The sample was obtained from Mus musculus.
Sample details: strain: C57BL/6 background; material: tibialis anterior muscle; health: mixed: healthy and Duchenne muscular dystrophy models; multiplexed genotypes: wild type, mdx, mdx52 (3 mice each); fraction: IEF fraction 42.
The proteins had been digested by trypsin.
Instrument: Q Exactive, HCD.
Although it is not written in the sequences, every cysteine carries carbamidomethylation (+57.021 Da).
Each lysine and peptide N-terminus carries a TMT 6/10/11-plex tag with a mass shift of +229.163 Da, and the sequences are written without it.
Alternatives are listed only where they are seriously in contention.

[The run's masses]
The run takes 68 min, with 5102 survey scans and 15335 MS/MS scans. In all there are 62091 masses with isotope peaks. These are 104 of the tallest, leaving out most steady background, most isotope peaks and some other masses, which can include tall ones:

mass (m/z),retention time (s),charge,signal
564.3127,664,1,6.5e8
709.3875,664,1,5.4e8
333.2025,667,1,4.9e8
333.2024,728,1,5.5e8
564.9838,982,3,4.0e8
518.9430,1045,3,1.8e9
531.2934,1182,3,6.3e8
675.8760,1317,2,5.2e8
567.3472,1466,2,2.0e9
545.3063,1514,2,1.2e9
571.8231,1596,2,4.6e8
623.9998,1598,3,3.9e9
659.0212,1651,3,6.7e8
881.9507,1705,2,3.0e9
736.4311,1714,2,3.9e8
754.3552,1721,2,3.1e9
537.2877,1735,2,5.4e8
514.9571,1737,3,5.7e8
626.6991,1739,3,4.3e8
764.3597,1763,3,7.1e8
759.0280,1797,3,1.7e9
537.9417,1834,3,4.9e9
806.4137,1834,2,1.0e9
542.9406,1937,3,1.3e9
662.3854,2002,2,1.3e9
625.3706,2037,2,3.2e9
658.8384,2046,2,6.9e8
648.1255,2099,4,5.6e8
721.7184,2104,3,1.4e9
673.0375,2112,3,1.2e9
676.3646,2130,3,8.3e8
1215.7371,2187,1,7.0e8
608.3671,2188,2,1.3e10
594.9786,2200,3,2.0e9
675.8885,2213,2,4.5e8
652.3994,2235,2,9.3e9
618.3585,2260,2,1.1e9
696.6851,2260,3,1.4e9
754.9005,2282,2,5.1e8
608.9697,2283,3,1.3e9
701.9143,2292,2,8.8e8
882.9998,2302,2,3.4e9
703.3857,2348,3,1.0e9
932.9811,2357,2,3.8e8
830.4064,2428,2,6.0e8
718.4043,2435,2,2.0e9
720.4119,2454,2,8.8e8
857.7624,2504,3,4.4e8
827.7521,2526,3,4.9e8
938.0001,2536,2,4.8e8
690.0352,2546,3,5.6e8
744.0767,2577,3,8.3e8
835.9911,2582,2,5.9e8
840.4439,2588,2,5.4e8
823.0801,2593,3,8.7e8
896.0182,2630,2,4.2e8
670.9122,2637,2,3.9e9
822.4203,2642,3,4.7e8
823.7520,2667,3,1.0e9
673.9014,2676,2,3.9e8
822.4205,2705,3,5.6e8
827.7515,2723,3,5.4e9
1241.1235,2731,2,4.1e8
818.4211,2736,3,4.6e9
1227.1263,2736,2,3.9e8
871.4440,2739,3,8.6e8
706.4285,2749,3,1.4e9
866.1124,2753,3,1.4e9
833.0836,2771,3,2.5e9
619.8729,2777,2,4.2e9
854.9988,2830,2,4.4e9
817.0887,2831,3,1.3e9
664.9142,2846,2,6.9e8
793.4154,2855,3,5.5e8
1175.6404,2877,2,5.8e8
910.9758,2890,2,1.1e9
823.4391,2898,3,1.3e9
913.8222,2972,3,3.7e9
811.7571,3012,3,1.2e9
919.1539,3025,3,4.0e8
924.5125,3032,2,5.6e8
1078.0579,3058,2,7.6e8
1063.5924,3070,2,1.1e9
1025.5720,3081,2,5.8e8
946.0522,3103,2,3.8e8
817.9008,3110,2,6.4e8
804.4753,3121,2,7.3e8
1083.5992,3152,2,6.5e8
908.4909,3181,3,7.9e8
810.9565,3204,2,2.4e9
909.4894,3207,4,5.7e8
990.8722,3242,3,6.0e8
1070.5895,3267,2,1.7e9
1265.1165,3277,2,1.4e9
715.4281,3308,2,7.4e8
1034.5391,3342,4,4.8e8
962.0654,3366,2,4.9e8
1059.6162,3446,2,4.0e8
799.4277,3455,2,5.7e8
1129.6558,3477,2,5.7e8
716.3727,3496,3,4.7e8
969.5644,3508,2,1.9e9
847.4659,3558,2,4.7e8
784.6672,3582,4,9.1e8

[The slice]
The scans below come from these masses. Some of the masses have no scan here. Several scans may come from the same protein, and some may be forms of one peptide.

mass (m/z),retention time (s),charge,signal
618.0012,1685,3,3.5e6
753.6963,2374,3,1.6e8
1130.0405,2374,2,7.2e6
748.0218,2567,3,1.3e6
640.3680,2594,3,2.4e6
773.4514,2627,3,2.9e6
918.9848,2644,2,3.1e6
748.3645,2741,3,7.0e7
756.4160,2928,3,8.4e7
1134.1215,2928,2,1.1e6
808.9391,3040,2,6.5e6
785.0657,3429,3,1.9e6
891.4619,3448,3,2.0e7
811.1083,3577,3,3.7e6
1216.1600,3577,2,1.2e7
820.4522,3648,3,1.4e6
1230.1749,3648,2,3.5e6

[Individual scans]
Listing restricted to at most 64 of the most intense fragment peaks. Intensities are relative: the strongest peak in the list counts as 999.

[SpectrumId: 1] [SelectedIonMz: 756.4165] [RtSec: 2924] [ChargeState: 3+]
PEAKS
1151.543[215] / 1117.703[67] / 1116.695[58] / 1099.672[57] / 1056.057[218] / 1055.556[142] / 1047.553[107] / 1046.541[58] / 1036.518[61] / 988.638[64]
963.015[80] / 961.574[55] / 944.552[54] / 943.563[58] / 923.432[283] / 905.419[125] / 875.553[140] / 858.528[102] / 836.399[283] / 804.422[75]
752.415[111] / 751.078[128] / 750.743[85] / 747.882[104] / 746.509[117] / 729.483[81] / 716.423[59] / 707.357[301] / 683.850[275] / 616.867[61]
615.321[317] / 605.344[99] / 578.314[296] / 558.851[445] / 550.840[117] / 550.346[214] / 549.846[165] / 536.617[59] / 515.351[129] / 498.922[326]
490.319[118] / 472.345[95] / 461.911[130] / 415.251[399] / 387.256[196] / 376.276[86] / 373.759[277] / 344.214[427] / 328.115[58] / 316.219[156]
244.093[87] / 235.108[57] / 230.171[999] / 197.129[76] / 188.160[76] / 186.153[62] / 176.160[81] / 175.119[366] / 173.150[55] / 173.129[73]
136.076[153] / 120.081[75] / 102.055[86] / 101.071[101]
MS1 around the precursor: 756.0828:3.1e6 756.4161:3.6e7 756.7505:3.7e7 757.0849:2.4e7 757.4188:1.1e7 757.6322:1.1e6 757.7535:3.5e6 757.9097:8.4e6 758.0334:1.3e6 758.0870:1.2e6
Sequence: NAYEESLDQLETLKR - high, 99%
From: Myosin-4 (Myh4, Q5SX39) (or a close relative)
Fragment matches: 175.12 y1; 746.51 y4; 373.76 y4²⁺; 875.55 y5; 988.64 y6; 1116.70 y7; 558.85 y7²⁺; 716.42 y10²⁺; 344.21 b1; 415.25 b2; 578.31 b3; 707.36 b4; 836.40 b5; 923.43 b6; 1036.52 b7; 1151.54 b8; 515.35 y2-NH3; 729.48 y4-NH3; 858.53 y5-NH3; 1099.67 y7-NH3; 549.85 y7-H2O²⁺; 905.42 b6-H2O; 316.22 a1; 387.26 a2; 750.74 precursor-NH3³⁺; 235.11 int(AY); 244.09 int(DQ); 101.07 imm. Q; 102.06 imm. E; 136.08 imm. Y; 230.17 tag ion; 550.35 y7-H2O²⁺ isotope; 751.08 precursor-NH3³⁺ isotope; 1117.70 y7 isotope

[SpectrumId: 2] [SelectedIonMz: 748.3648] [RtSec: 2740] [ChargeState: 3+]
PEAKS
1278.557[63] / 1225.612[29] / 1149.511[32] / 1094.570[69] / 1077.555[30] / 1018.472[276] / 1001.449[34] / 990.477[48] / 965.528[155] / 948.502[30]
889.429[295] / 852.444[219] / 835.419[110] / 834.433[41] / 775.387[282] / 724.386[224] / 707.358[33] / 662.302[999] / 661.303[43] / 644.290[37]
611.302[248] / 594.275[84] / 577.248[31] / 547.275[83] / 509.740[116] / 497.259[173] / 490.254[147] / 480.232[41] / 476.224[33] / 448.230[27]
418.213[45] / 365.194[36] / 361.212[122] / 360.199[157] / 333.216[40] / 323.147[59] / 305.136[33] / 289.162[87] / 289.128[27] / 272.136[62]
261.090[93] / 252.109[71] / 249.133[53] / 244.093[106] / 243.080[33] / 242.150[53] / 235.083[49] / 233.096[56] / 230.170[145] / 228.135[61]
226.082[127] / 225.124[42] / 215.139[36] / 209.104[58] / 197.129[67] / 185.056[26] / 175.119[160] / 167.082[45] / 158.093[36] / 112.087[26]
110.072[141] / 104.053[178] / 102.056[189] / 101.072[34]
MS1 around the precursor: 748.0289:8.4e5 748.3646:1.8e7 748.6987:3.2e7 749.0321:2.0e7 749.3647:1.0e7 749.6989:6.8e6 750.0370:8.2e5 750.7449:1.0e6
Sequence: MEGDLNEMEIQLNHANR - high, 99%
From: Myosin-4 (Myh4, Q5SX39) (or a close relative)
Fragment matches: 175.12 y1; 289.16 y2; 360.20 y3; 497.26 y4; 249.13 y4²⁺; 611.30 y5; 724.39 y6; 852.44 y7; 965.53 y8; 1094.57 y9; 1225.61 y10; 361.21 b1; 490.25 b2; 547.28 b3; 662.30 b4; 775.39 b5; 889.43 b6; 1018.47 b7; 1149.51 b8; 1278.56 b9; 158.09 y1-NH3; 272.14 y2-NH3; 480.23 y4-NH3; 594.28 y5-NH3; 707.36 y6-NH3; 835.42 y7-NH3; 418.21 y7-NH3²⁺; 948.50 y8-NH3; 644.29 b4-H2O; 1001.45 b7-NH3; 333.22 a1; 990.48 a7; 209.10 int(HA); 226.08 int(NE-H2O); 228.14 int(LN); 233.10 int(EM-CO); 242.15 int(IQ); 243.08 int(EM-H2O); 244.09 int(NE); 252.11 int(NH); 261.09 int(EM); 323.15 int(NHA); 365.19 int(LNH); 101.07 imm. Q; 102.06 imm. E; 104.05 imm. M; 110.07 imm. H; 112.09 imm. R-NH3; 230.17 tag ion

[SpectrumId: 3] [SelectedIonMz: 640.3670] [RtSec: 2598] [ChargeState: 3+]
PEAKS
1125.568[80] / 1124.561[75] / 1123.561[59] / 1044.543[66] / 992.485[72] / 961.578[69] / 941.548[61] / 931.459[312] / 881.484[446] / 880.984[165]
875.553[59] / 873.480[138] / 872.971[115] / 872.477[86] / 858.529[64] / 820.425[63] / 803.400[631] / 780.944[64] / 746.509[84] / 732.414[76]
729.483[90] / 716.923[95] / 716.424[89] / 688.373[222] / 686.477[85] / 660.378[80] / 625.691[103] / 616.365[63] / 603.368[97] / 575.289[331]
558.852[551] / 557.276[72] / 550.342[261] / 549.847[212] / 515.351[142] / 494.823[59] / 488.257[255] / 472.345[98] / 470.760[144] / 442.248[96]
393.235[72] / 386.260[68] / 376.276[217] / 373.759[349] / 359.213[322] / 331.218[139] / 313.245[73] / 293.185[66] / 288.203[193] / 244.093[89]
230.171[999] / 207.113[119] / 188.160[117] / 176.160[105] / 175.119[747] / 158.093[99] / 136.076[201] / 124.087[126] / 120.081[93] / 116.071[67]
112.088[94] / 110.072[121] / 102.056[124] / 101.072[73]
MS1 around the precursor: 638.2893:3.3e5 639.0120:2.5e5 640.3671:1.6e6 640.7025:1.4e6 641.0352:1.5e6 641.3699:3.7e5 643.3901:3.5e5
Against scan 1, the neutral mass is about 348.15 Da lighter. Recurring here: that scan's y1, y4, y4²⁺, y5, y7²⁺ and y10²⁺. Shifted by that mass: scan 1's b4 to 359.21 (b1 here), b5 to 488.26 (b2 here), b6 to 575.29 (b3 here), b7 to 688.37 (b4 here), b8 to 803.40 (b5 here).
Sequence: EESLDQLETLKR - high, 99%
From: Myosin-4 (Myh4, Q5SX39) (or a close relative)
Fragment matches: 175.12 y1; 746.51 y4; 373.76 y4²⁺; 875.55 y5; 494.82 y6²⁺; 558.85 y7²⁺; 616.37 y8²⁺; 716.42 y10²⁺; 780.94 y11²⁺; 359.21 b1; 488.26 b2; 575.29 b3; 688.37 b4; 803.40 b5; 931.46 b6; 1044.54 b7; 158.09 y1-NH3; 515.35 y2-NH3; 729.48 y4-NH3; 858.53 y5-NH3; 549.85 y7-H2O²⁺; 550.34 y7-NH3²⁺; 557.28 b3-H2O; 331.22 a1; 660.38 a4; 244.09 int(DQ); 101.07 imm. Q; 102.06 imm. E; 112.09 imm. R-NH3; 230.17 tag ion; 716.92 y10²⁺ isotope

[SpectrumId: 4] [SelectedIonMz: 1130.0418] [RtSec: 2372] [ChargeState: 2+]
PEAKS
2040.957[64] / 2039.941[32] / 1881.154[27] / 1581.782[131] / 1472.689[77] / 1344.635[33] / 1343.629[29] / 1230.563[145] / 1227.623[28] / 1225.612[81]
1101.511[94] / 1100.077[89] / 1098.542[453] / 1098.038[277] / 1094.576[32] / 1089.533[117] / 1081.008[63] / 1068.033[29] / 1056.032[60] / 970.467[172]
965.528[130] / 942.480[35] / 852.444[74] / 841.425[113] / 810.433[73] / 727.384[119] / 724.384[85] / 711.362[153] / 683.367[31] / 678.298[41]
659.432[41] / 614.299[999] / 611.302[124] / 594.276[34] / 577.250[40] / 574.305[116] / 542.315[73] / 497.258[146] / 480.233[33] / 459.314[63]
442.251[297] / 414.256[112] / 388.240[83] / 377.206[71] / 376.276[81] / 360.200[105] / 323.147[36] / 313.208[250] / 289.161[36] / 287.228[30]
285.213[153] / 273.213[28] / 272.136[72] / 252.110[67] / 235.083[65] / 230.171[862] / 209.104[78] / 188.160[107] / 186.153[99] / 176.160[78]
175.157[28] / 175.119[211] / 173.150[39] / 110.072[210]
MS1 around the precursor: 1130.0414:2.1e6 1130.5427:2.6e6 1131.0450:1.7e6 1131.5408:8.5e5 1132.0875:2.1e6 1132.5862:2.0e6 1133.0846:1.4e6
Relative to scan 2, this peptide measures about 16.00 Da heavier. The peaks in common include that scan's y3, y4, y5, y6, y7, y8, y9 and y10. Moved by the same mass: scan 2's b1 to 377.21, b4 to 678.30.
Sequence: M[Oxidation]EGDLNEMEIQLNHANR - high, 99%
From: Myosin-4 (Myh4, Q5SX39) (or a close relative)
Fragment matches: 175.12 y1; 289.16 y2; 360.20 y3; 497.26 y4; 611.30 y5; 724.38 y6; 852.44 y7; 965.53 y8; 1094.58 y9; 1225.61 y10; 1581.78 y13; 377.21 b1; 678.30 b4; 272.14 y2-NH3; 480.23 y4-NH3; 594.28 y5-NH3; 442.25 b2-CH4SO; 614.30 b4-CH4SO; 727.38 b5-CH4SO; 841.43 b6-CH4SO; 970.47 b7-CH4SO; 1101.51 b8-CH4SO; 1343.63 b10-CH4SO; 1098.04 precursor-CH4SO²⁺; 323.15 int(NHA); 110.07 imm. H; 230.17 tag ion; 1098.54 precursor-CH4SO²⁺ isotope; 1344.64 b10-CH4SO isotope

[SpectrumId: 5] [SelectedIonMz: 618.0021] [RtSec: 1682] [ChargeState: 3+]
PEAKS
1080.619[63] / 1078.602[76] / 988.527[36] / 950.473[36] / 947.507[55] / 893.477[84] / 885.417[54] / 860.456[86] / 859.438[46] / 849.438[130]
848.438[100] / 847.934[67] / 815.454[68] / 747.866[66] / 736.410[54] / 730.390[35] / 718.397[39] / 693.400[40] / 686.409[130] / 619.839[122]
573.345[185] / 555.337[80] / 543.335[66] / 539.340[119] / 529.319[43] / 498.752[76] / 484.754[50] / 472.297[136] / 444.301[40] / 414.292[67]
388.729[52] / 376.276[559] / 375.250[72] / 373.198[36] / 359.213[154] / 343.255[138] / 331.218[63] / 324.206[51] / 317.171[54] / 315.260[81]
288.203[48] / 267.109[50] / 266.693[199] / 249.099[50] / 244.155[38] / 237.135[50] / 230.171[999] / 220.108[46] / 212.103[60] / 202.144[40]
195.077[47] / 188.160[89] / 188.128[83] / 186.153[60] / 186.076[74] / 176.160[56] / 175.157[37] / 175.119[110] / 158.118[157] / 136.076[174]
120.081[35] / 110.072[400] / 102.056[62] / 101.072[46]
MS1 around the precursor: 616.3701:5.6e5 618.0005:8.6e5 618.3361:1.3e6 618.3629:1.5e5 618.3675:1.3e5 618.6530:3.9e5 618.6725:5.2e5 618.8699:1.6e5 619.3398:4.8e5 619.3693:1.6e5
Sequence: ELTYQTE[Dehydrated]EDRK - low, 40%; or ELTYQT[Dehydrated]EEDRK - very low, 35%; or ELTYQTEED[Dehydrated]RK - very low, 5%
These differ only in where the modification sits.
From: Myosin-4 (Myh4, Q5SX39) (or a close relative)
Fragment matches, taking the likeliest candidate: 376.28 y1; 266.69 y2²⁺; 324.21 y3²⁺; 388.73 y4²⁺; 988.53 y6; 359.21 b1; 472.30 b2; 573.35 b3; 736.41 b4; 555.34 b3-H2O; 718.40 b4-H2O; 947.51 b6-H2O; 331.22 a1; 444.30 a2; 101.07 imm. Q; 102.06 imm. E; 136.08 imm. Y; 230.17 tag ion

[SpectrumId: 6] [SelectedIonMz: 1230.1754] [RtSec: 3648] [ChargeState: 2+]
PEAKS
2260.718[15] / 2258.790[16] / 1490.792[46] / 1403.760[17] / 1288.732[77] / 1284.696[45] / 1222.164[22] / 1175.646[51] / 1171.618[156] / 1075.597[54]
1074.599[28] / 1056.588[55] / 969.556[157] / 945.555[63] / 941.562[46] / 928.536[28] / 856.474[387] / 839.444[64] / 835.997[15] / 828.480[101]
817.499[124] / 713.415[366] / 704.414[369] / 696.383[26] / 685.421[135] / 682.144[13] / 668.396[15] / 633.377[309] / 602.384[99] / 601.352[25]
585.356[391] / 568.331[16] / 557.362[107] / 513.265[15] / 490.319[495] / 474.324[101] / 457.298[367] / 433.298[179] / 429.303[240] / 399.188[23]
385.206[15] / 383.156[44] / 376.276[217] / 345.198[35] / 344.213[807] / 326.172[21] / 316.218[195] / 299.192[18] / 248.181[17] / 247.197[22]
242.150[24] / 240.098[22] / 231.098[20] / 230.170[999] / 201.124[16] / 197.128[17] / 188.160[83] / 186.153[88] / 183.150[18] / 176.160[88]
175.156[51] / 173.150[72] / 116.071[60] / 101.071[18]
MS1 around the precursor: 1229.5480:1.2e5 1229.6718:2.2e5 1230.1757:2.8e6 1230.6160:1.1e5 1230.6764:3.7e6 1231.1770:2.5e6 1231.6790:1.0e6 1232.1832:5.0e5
Sequence: NLQQE[Methyl]ISDLTEQIAE[Methyl]GGK - fairly high, 90%
From: Myosin-4 (Myh4, Q5SX39) (or a close relative)
Fragment matches: 376.28 y1; 433.30 y2; 490.32 y3; 633.38 y4; 704.41 y5; 817.50 y6; 945.56 y7; 1074.60 y8; 1175.65 y9; 1288.73 y10; 1403.76 y11; 1490.79 y12; 344.21 b1; 457.30 b2; 585.36 b3; 713.42 b4; 856.47 b5; 969.56 b6; 1056.59 b7; 1171.62 b8; 1284.70 b9; 928.54 y7-NH3; 568.33 b3-NH3; 696.38 b4-NH3; 839.44 b5-NH3; 316.22 a1; 429.30 a2; 557.36 a3; 685.42 a4; 828.48 a5; 941.56 a6; 201.12 int(IS); 231.10 int(TE); 242.15 int(LQ); 385.21 int(QE[Methyl]I); 513.27 int(LQQE[Methyl]); 101.07 imm. Q; 230.17 tag ion

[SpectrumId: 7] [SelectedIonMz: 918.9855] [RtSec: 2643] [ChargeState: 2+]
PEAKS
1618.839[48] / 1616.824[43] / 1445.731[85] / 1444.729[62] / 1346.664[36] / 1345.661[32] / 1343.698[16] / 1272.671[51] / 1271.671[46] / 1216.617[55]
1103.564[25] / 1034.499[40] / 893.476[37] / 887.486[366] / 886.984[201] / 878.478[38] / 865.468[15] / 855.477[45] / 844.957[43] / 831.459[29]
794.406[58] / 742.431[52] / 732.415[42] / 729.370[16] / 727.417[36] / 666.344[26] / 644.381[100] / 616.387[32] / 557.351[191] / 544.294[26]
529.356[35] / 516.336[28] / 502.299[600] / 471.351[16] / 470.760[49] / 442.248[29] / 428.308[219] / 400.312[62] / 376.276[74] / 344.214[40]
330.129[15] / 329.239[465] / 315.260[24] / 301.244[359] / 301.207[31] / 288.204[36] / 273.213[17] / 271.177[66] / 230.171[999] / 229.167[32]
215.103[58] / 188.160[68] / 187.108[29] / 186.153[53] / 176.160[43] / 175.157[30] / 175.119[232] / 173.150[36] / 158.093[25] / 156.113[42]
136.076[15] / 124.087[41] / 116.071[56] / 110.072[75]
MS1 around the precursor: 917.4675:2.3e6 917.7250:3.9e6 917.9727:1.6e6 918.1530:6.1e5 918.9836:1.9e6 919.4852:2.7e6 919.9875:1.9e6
Sequence: VVESM[Oxidation]QSTLDAE[Methyl]IR - fairly high, 90%
From: Myosin-4 (Myh4, Q5SX39) (or a close relative)
Fragment matches: 175.12 y1; 288.20 y2; 502.30 y4; 831.46 y7; 329.24 b1; 428.31 b2; 557.35 b3; 644.38 b4; 158.09 y1-NH3; 271.18 y2-NH3; 1216.62 y11-CH4SO; 1345.66 y12-CH4SO; 1444.73 y13-CH4SO; 727.42 b5-CH4SO; 855.48 b6-CH4SO; 1271.67 b10-CH4SO; 301.24 a1; 400.31 a2; 529.36 a3; 616.39 a4; 886.98 precursor-CH4SO²⁺; 187.11 int(AE[Methyl]-CO); 215.10 int(AE[Methyl]); 330.13 int(DAE[Methyl]); 230.17 tag ion; 887.49 precursor-CH4SO²⁺ isotope; 1272.67 b10-CH4SO isotope; 1346.66 y12-CH4SO isotope; 1445.73 y13-CH4SO isotope

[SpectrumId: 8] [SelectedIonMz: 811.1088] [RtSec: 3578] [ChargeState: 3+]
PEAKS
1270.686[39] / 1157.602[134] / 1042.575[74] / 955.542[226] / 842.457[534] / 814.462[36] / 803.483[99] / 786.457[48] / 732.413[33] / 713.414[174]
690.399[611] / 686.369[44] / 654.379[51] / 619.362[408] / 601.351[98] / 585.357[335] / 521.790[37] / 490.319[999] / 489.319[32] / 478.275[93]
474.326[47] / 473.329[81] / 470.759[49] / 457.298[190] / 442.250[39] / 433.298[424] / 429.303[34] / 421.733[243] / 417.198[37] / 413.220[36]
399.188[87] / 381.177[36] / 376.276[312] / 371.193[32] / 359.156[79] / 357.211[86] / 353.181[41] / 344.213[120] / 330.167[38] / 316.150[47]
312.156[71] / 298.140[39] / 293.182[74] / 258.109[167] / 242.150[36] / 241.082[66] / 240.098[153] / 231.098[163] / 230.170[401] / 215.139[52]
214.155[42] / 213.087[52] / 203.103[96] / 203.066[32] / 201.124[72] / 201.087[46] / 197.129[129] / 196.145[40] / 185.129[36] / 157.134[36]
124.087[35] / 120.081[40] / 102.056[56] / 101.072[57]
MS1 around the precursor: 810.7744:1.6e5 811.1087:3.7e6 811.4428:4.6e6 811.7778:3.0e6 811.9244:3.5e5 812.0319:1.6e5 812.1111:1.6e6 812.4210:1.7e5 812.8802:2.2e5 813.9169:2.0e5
Compared with scan 6, this peptide measures about 28.03 Da lighter. Recurring here: that scan's b1, b2, b3, b4, y1, y2 and y3.
Sequence: NLQQEISDLTEQIAEGGK - high, 99%
From: Myosin-4 (Myh4, Q5SX39) (or a close relative)
Fragment matches: 376.28 y1; 433.30 y2; 490.32 y3; 619.36 y4; 690.40 y5; 803.48 y6; 344.21 b1; 457.30 b2; 585.36 b3; 713.41 b4; 842.46 b5; 955.54 b6; 1042.58 b7; 1157.60 b8; 1270.69 b9; 601.35 y4-H2O; 786.46 y6-NH3; 521.79 y8-H2O²⁺; 686.37 y11-H2O²⁺; 429.30 a2; 814.46 a5; 157.13 int(IA-CO); 185.13 int(IA); 197.13 int(LT-H2O); 201.09 int(AE); 201.12 int(IS); 203.07 int(SD); 203.10 int(TE-CO); 213.09 int(TE-H2O); 214.16 int(LQ-CO); 215.14 int(LT); 231.10 int(TE); 240.10 int(QE-H2O); 242.15 int(LQ); 258.11 int(QE); 298.14 int(ISD-H2O); 312.16 int(EIS-H2O); 316.15 int(ISD); 330.17 int(EIS); 353.18 int(QEI-H2O); 359.16 int(TEQ); 371.19 int(QEI); 417.20 int(SDLT); 101.07 imm. Q; 102.06 imm. E; 230.17 tag ion

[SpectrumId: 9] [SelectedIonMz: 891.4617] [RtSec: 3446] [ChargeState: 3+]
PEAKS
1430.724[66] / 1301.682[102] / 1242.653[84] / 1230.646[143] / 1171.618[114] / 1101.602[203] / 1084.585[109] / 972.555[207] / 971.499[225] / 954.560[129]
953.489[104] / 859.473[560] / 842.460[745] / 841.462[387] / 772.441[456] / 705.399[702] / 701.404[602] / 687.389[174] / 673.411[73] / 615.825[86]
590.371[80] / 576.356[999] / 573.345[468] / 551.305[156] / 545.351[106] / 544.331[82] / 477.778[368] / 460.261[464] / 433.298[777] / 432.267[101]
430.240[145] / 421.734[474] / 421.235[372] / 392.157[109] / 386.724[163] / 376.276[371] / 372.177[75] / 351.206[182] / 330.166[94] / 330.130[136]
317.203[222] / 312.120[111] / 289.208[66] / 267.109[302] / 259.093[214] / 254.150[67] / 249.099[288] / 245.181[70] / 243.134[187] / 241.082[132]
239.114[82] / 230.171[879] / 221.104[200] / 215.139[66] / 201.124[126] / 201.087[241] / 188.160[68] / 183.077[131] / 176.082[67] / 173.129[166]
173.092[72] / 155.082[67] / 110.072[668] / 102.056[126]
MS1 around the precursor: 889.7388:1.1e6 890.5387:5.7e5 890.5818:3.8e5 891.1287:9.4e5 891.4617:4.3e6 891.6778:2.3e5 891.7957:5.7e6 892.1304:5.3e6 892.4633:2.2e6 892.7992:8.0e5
Sequence: SE[Methyl]LQASLEEAEASLEHEE[Methyl]GK - fairly high, 85%
From: Myosin-4 (Myh4, Q5SX39)
Fragment matches: 376.28 y1; 433.30 y2; 576.36 y3; 705.40 y4; 842.46 y5; 421.73 y5²⁺; 971.50 y6; 1084.59 y7; 1171.62 y8; 1242.65 y9; 317.20 b1; 460.26 b2; 573.35 b3; 701.40 b4; 772.44 b5; 859.47 b6; 972.56 b7; 1101.60 b8; 1230.65 b9; 1301.68 b10; 1430.72 b11; 687.39 y4-H2O; 953.49 y6-H2O; 841.46 b6-H2O; 289.21 a1; 432.27 a2; 545.35 a3; 673.41 a4; 173.09 int(EA-CO); 173.13 int(SL-CO); 183.08 int(EA-H2O); 201.09 int(EA); 201.12 int(SL); 215.14 int(LE-CO); 239.11 int(EH-CO); 241.08 int(EE-H2O); 243.13 int(LE); 249.10 int(EH-H2O); 259.09 int(EE); 267.11 int(EH); 312.12 int(EEA-H2O); 330.13 int(EEA); 330.17 int(SLE); 372.18 int(LEE); 102.06 imm. E; 110.07 imm. H; 230.17 tag ion

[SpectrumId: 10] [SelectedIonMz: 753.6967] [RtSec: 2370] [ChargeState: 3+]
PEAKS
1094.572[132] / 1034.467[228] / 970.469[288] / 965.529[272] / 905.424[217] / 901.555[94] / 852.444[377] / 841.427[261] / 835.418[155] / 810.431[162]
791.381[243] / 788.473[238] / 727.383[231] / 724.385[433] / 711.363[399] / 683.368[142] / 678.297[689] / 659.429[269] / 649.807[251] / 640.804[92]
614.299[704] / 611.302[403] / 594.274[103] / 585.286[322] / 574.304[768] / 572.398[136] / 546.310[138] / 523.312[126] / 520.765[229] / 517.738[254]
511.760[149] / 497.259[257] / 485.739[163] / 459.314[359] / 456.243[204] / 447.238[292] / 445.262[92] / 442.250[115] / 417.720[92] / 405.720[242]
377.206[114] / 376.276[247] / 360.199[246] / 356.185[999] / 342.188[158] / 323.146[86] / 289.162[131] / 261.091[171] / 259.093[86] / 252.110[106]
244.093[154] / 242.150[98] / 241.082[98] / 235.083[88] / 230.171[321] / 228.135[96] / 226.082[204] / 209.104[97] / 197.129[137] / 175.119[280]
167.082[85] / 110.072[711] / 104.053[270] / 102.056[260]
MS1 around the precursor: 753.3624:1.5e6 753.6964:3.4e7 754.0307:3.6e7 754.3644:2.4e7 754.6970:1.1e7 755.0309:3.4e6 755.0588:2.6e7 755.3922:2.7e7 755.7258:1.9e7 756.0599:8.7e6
Same neutral mass as scan 4, in a different charge state and at about the same time. Recurring here: scan 4's y2, y3, y4, y5, y6, y7, y8 and y9.
Sequence: M[Oxidation]EGDLNEMEIQLNHANR - high, 99%
From: Myosin-4 (Myh4, Q5SX39) (or a close relative)
Fragment matches: 175.12 y1; 289.16 y2; 360.20 y3; 497.26 y4; 611.30 y5; 724.39 y6; 852.44 y7; 965.53 y8; 1094.57 y9; 585.29 y15³⁺; 377.21 b1; 678.30 b4; 791.38 b5; 905.42 b6; 1034.47 b7; 342.19 y3-H2O; 594.27 y5-NH3; 835.42 y7-NH3; 442.25 b2-CH4SO; 614.30 b4-CH4SO; 727.38 b5-CH4SO; 841.43 b6-CH4SO; 970.47 b7-CH4SO; 323.15 int(NHA); 102.06 imm. E; 104.05 imm. M; 110.07 imm. H; 230.17 tag ion

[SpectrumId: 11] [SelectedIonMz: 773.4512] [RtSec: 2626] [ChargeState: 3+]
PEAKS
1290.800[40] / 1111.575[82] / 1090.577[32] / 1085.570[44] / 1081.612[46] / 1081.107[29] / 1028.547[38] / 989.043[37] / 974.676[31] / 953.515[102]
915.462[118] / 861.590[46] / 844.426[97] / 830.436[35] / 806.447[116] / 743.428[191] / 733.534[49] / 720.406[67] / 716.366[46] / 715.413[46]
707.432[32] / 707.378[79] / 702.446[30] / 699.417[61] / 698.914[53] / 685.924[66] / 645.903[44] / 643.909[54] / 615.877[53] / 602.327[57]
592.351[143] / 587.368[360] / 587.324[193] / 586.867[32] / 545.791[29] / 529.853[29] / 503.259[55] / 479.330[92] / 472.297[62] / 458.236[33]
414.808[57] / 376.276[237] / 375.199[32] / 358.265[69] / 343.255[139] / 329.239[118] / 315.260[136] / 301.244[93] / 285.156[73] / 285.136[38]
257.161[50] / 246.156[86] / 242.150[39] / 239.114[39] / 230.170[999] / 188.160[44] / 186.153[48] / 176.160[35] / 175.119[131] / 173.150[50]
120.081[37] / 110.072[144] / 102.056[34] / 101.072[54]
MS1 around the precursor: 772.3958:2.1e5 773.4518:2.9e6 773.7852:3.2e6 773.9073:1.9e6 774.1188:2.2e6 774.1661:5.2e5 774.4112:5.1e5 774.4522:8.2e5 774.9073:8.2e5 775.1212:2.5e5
Sequence: IEDEQALGMQLQKK - high, 99%
From: Myosin-4 (Myh4, Q5SX39) (or a close relative)
Fragment matches: 376.28 y1; 733.53 y2; 861.59 y3; 974.68 y4; 1290.80 y7; 645.90 y7²⁺; 702.45 y8²⁺; 343.26 b1; 472.30 b2; 587.32 b3; 716.37 b4; 844.43 b5; 915.46 b6; 1028.55 b7; 1085.57 b8; 358.27 y1-H2O; 479.33 y4-NH3²⁺; 315.26 a1; 242.15 int(ALG); 101.07 imm. Q; 102.06 imm. E; 230.17 tag ion

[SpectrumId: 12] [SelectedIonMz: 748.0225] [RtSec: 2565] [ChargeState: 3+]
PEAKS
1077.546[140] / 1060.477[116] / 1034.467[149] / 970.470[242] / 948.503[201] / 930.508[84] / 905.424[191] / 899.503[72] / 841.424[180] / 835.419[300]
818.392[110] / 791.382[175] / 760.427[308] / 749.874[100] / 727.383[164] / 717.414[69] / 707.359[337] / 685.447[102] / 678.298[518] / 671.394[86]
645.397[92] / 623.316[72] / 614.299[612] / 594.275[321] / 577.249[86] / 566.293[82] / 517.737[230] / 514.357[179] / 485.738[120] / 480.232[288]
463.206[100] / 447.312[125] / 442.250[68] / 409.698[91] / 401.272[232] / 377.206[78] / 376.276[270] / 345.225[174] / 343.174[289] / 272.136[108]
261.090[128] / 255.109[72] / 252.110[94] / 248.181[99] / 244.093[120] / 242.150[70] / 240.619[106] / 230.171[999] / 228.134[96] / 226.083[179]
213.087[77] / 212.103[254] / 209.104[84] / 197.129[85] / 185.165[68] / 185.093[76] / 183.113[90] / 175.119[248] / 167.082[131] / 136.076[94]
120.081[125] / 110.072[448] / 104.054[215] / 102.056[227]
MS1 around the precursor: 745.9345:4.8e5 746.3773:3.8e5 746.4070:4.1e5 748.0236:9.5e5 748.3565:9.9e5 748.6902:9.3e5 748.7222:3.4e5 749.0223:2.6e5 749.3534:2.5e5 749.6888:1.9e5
Compared with scan 10, the neutral mass is about 17.02 Da lighter. Shared peaks include that scan's b1, b4, b5, b6, b7 and y1. Shifted by that mass: that scan's y2 to 272.14, y3 to 343.17, y4 to 480.23, y5 to 594.28, y6 to 707.36.
Sequence: M[Oxidation]EGDLNEMEIQLNHAN[Ammonia-loss]R - medium, 75%
From: Myosin-4 (Myh4, Q5SX39) (or a close relative), if the peptide is right
Fragment matches: 175.12 y1; 272.14 y2; 343.17 y3; 480.23 y4; 240.62 y4²⁺; 594.28 y5; 707.36 y6; 835.42 y7; 948.50 y8; 1077.55 y9; 377.21 b1; 678.30 b4; 791.38 b5; 905.42 b6; 1034.47 b7; 255.11 y2-NH3; 463.21 y4-NH3; 577.25 y5-NH3; 818.39 y7-NH3; 409.70 y7-NH3²⁺; 442.25 b2-CH4SO; 614.30 b4-CH4SO; 727.38 b5-CH4SO; 841.42 b6-CH4SO; 970.47 b7-CH4SO; 102.06 imm. E; 104.05 imm. M; 110.07 imm. H; 230.17 tag ion

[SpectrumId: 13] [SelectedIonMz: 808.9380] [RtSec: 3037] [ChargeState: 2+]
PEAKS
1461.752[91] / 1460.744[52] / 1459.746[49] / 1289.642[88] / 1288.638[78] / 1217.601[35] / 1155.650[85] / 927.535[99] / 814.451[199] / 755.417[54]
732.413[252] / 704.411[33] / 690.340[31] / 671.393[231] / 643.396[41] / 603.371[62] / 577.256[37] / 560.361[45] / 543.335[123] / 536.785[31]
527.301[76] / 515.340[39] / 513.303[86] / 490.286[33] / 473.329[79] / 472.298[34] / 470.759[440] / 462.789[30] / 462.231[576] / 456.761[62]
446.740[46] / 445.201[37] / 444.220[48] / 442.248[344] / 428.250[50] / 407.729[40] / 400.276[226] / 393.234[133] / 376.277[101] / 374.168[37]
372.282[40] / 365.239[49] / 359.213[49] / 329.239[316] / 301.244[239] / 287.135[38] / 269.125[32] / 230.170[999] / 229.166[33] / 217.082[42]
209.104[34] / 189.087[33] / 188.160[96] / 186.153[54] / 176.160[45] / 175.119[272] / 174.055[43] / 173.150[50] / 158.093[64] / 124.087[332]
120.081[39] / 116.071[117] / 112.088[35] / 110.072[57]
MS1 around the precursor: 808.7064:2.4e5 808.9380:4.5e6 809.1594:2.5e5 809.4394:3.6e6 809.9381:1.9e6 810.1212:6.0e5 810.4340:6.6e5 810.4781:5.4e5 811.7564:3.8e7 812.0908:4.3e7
Sequence: VAE[Methyl]QE[Methyl]LLDASER - fairly high, 90%
From: Myosin-4 (Myh4, Q5SX39)
Fragment matches: 175.12 y1; 462.23 y4; 577.26 y5; 690.34 y6; 1217.60 y10; 1288.64 y11; 329.24 b1; 400.28 b2; 543.34 b3; 671.39 b4; 814.45 b5; 927.54 b6; 1155.65 b8; 158.09 y1-NH3; 287.14 y2-NH3; 374.17 y3-NH3; 444.22 y4-H2O; 445.20 y4-NH3; 301.24 a1; 372.28 a2; 515.34 a3; 643.40 a4; 112.09 imm. R-NH3; 230.17 tag ion; 1289.64 y11 isotope

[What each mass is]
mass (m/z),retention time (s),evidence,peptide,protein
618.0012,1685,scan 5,ELTYQTE[Dehydrated]EDRK (site uncertain),Myh4 (or a close relative)
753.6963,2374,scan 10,M[Oxidation]EGDLNEMEIQLNHANR,Myh4 (or a close relative)
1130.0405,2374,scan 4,M[Oxidation]EGDLNEMEIQLNHANR,Myh4 (or a close relative)
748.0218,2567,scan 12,M[Oxidation]EGDLNEMEIQLNHAN[Ammonia-loss]R (uncertain),"Myh4 (or a close relative), if the peptide is right"
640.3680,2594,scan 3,EESLDQLETLKR,Myh4 (or a close relative)
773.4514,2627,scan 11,IEDEQALGMQLQKK,Myh4 (or a close relative)
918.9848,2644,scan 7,VVESM[Oxidation]QSTLDAE[Methyl]IR,Myh4 (or a close relative)
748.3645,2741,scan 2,MEGDLNEMEIQLNHANR,Myh4 (or a close relative)
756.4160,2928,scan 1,NAYEESLDQLETLKR,Myh4 (or a close relative)
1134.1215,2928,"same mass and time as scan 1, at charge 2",NAYEESLDQLETLKR,Myh4 (or a close relative)
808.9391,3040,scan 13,VAE[Methyl]QE[Methyl]LLDASER,Myh4
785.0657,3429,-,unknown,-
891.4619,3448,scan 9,SE[Methyl]LQASLEEAEASLEHEE[Methyl]GK,Myh4
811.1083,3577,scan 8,NLQQEISDLTEQIAEGGK,Myh4 (or a close relative)
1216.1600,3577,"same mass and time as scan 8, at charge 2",NLQQEISDLTEQIAEGGK,Myh4 (or a close relative)
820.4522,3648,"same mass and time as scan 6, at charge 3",NLQQE[Methyl]ISDLTEQIAE[Methyl]GGK,Myh4 (or a close relative)
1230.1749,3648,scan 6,NLQQE[Methyl]ISDLTEQIAE[Methyl]GGK,Myh4 (or a close relative)

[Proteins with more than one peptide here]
- Scans 1, 2, 3, 4, 5, 6, 7, 8, 9, 10, 11 and 13: 9 peptides of Myosin-4 (Myh4, Q5SX39). These scans cover residues 1098-1111, 1490-1504, 1508-1525, 1542-1561, 1597-1610, 1622-1638, 1705-1716 and 1853-1863 of its 1939 residues. 7 of the peptides could also come from a close relative. Scan 12 may belong here too.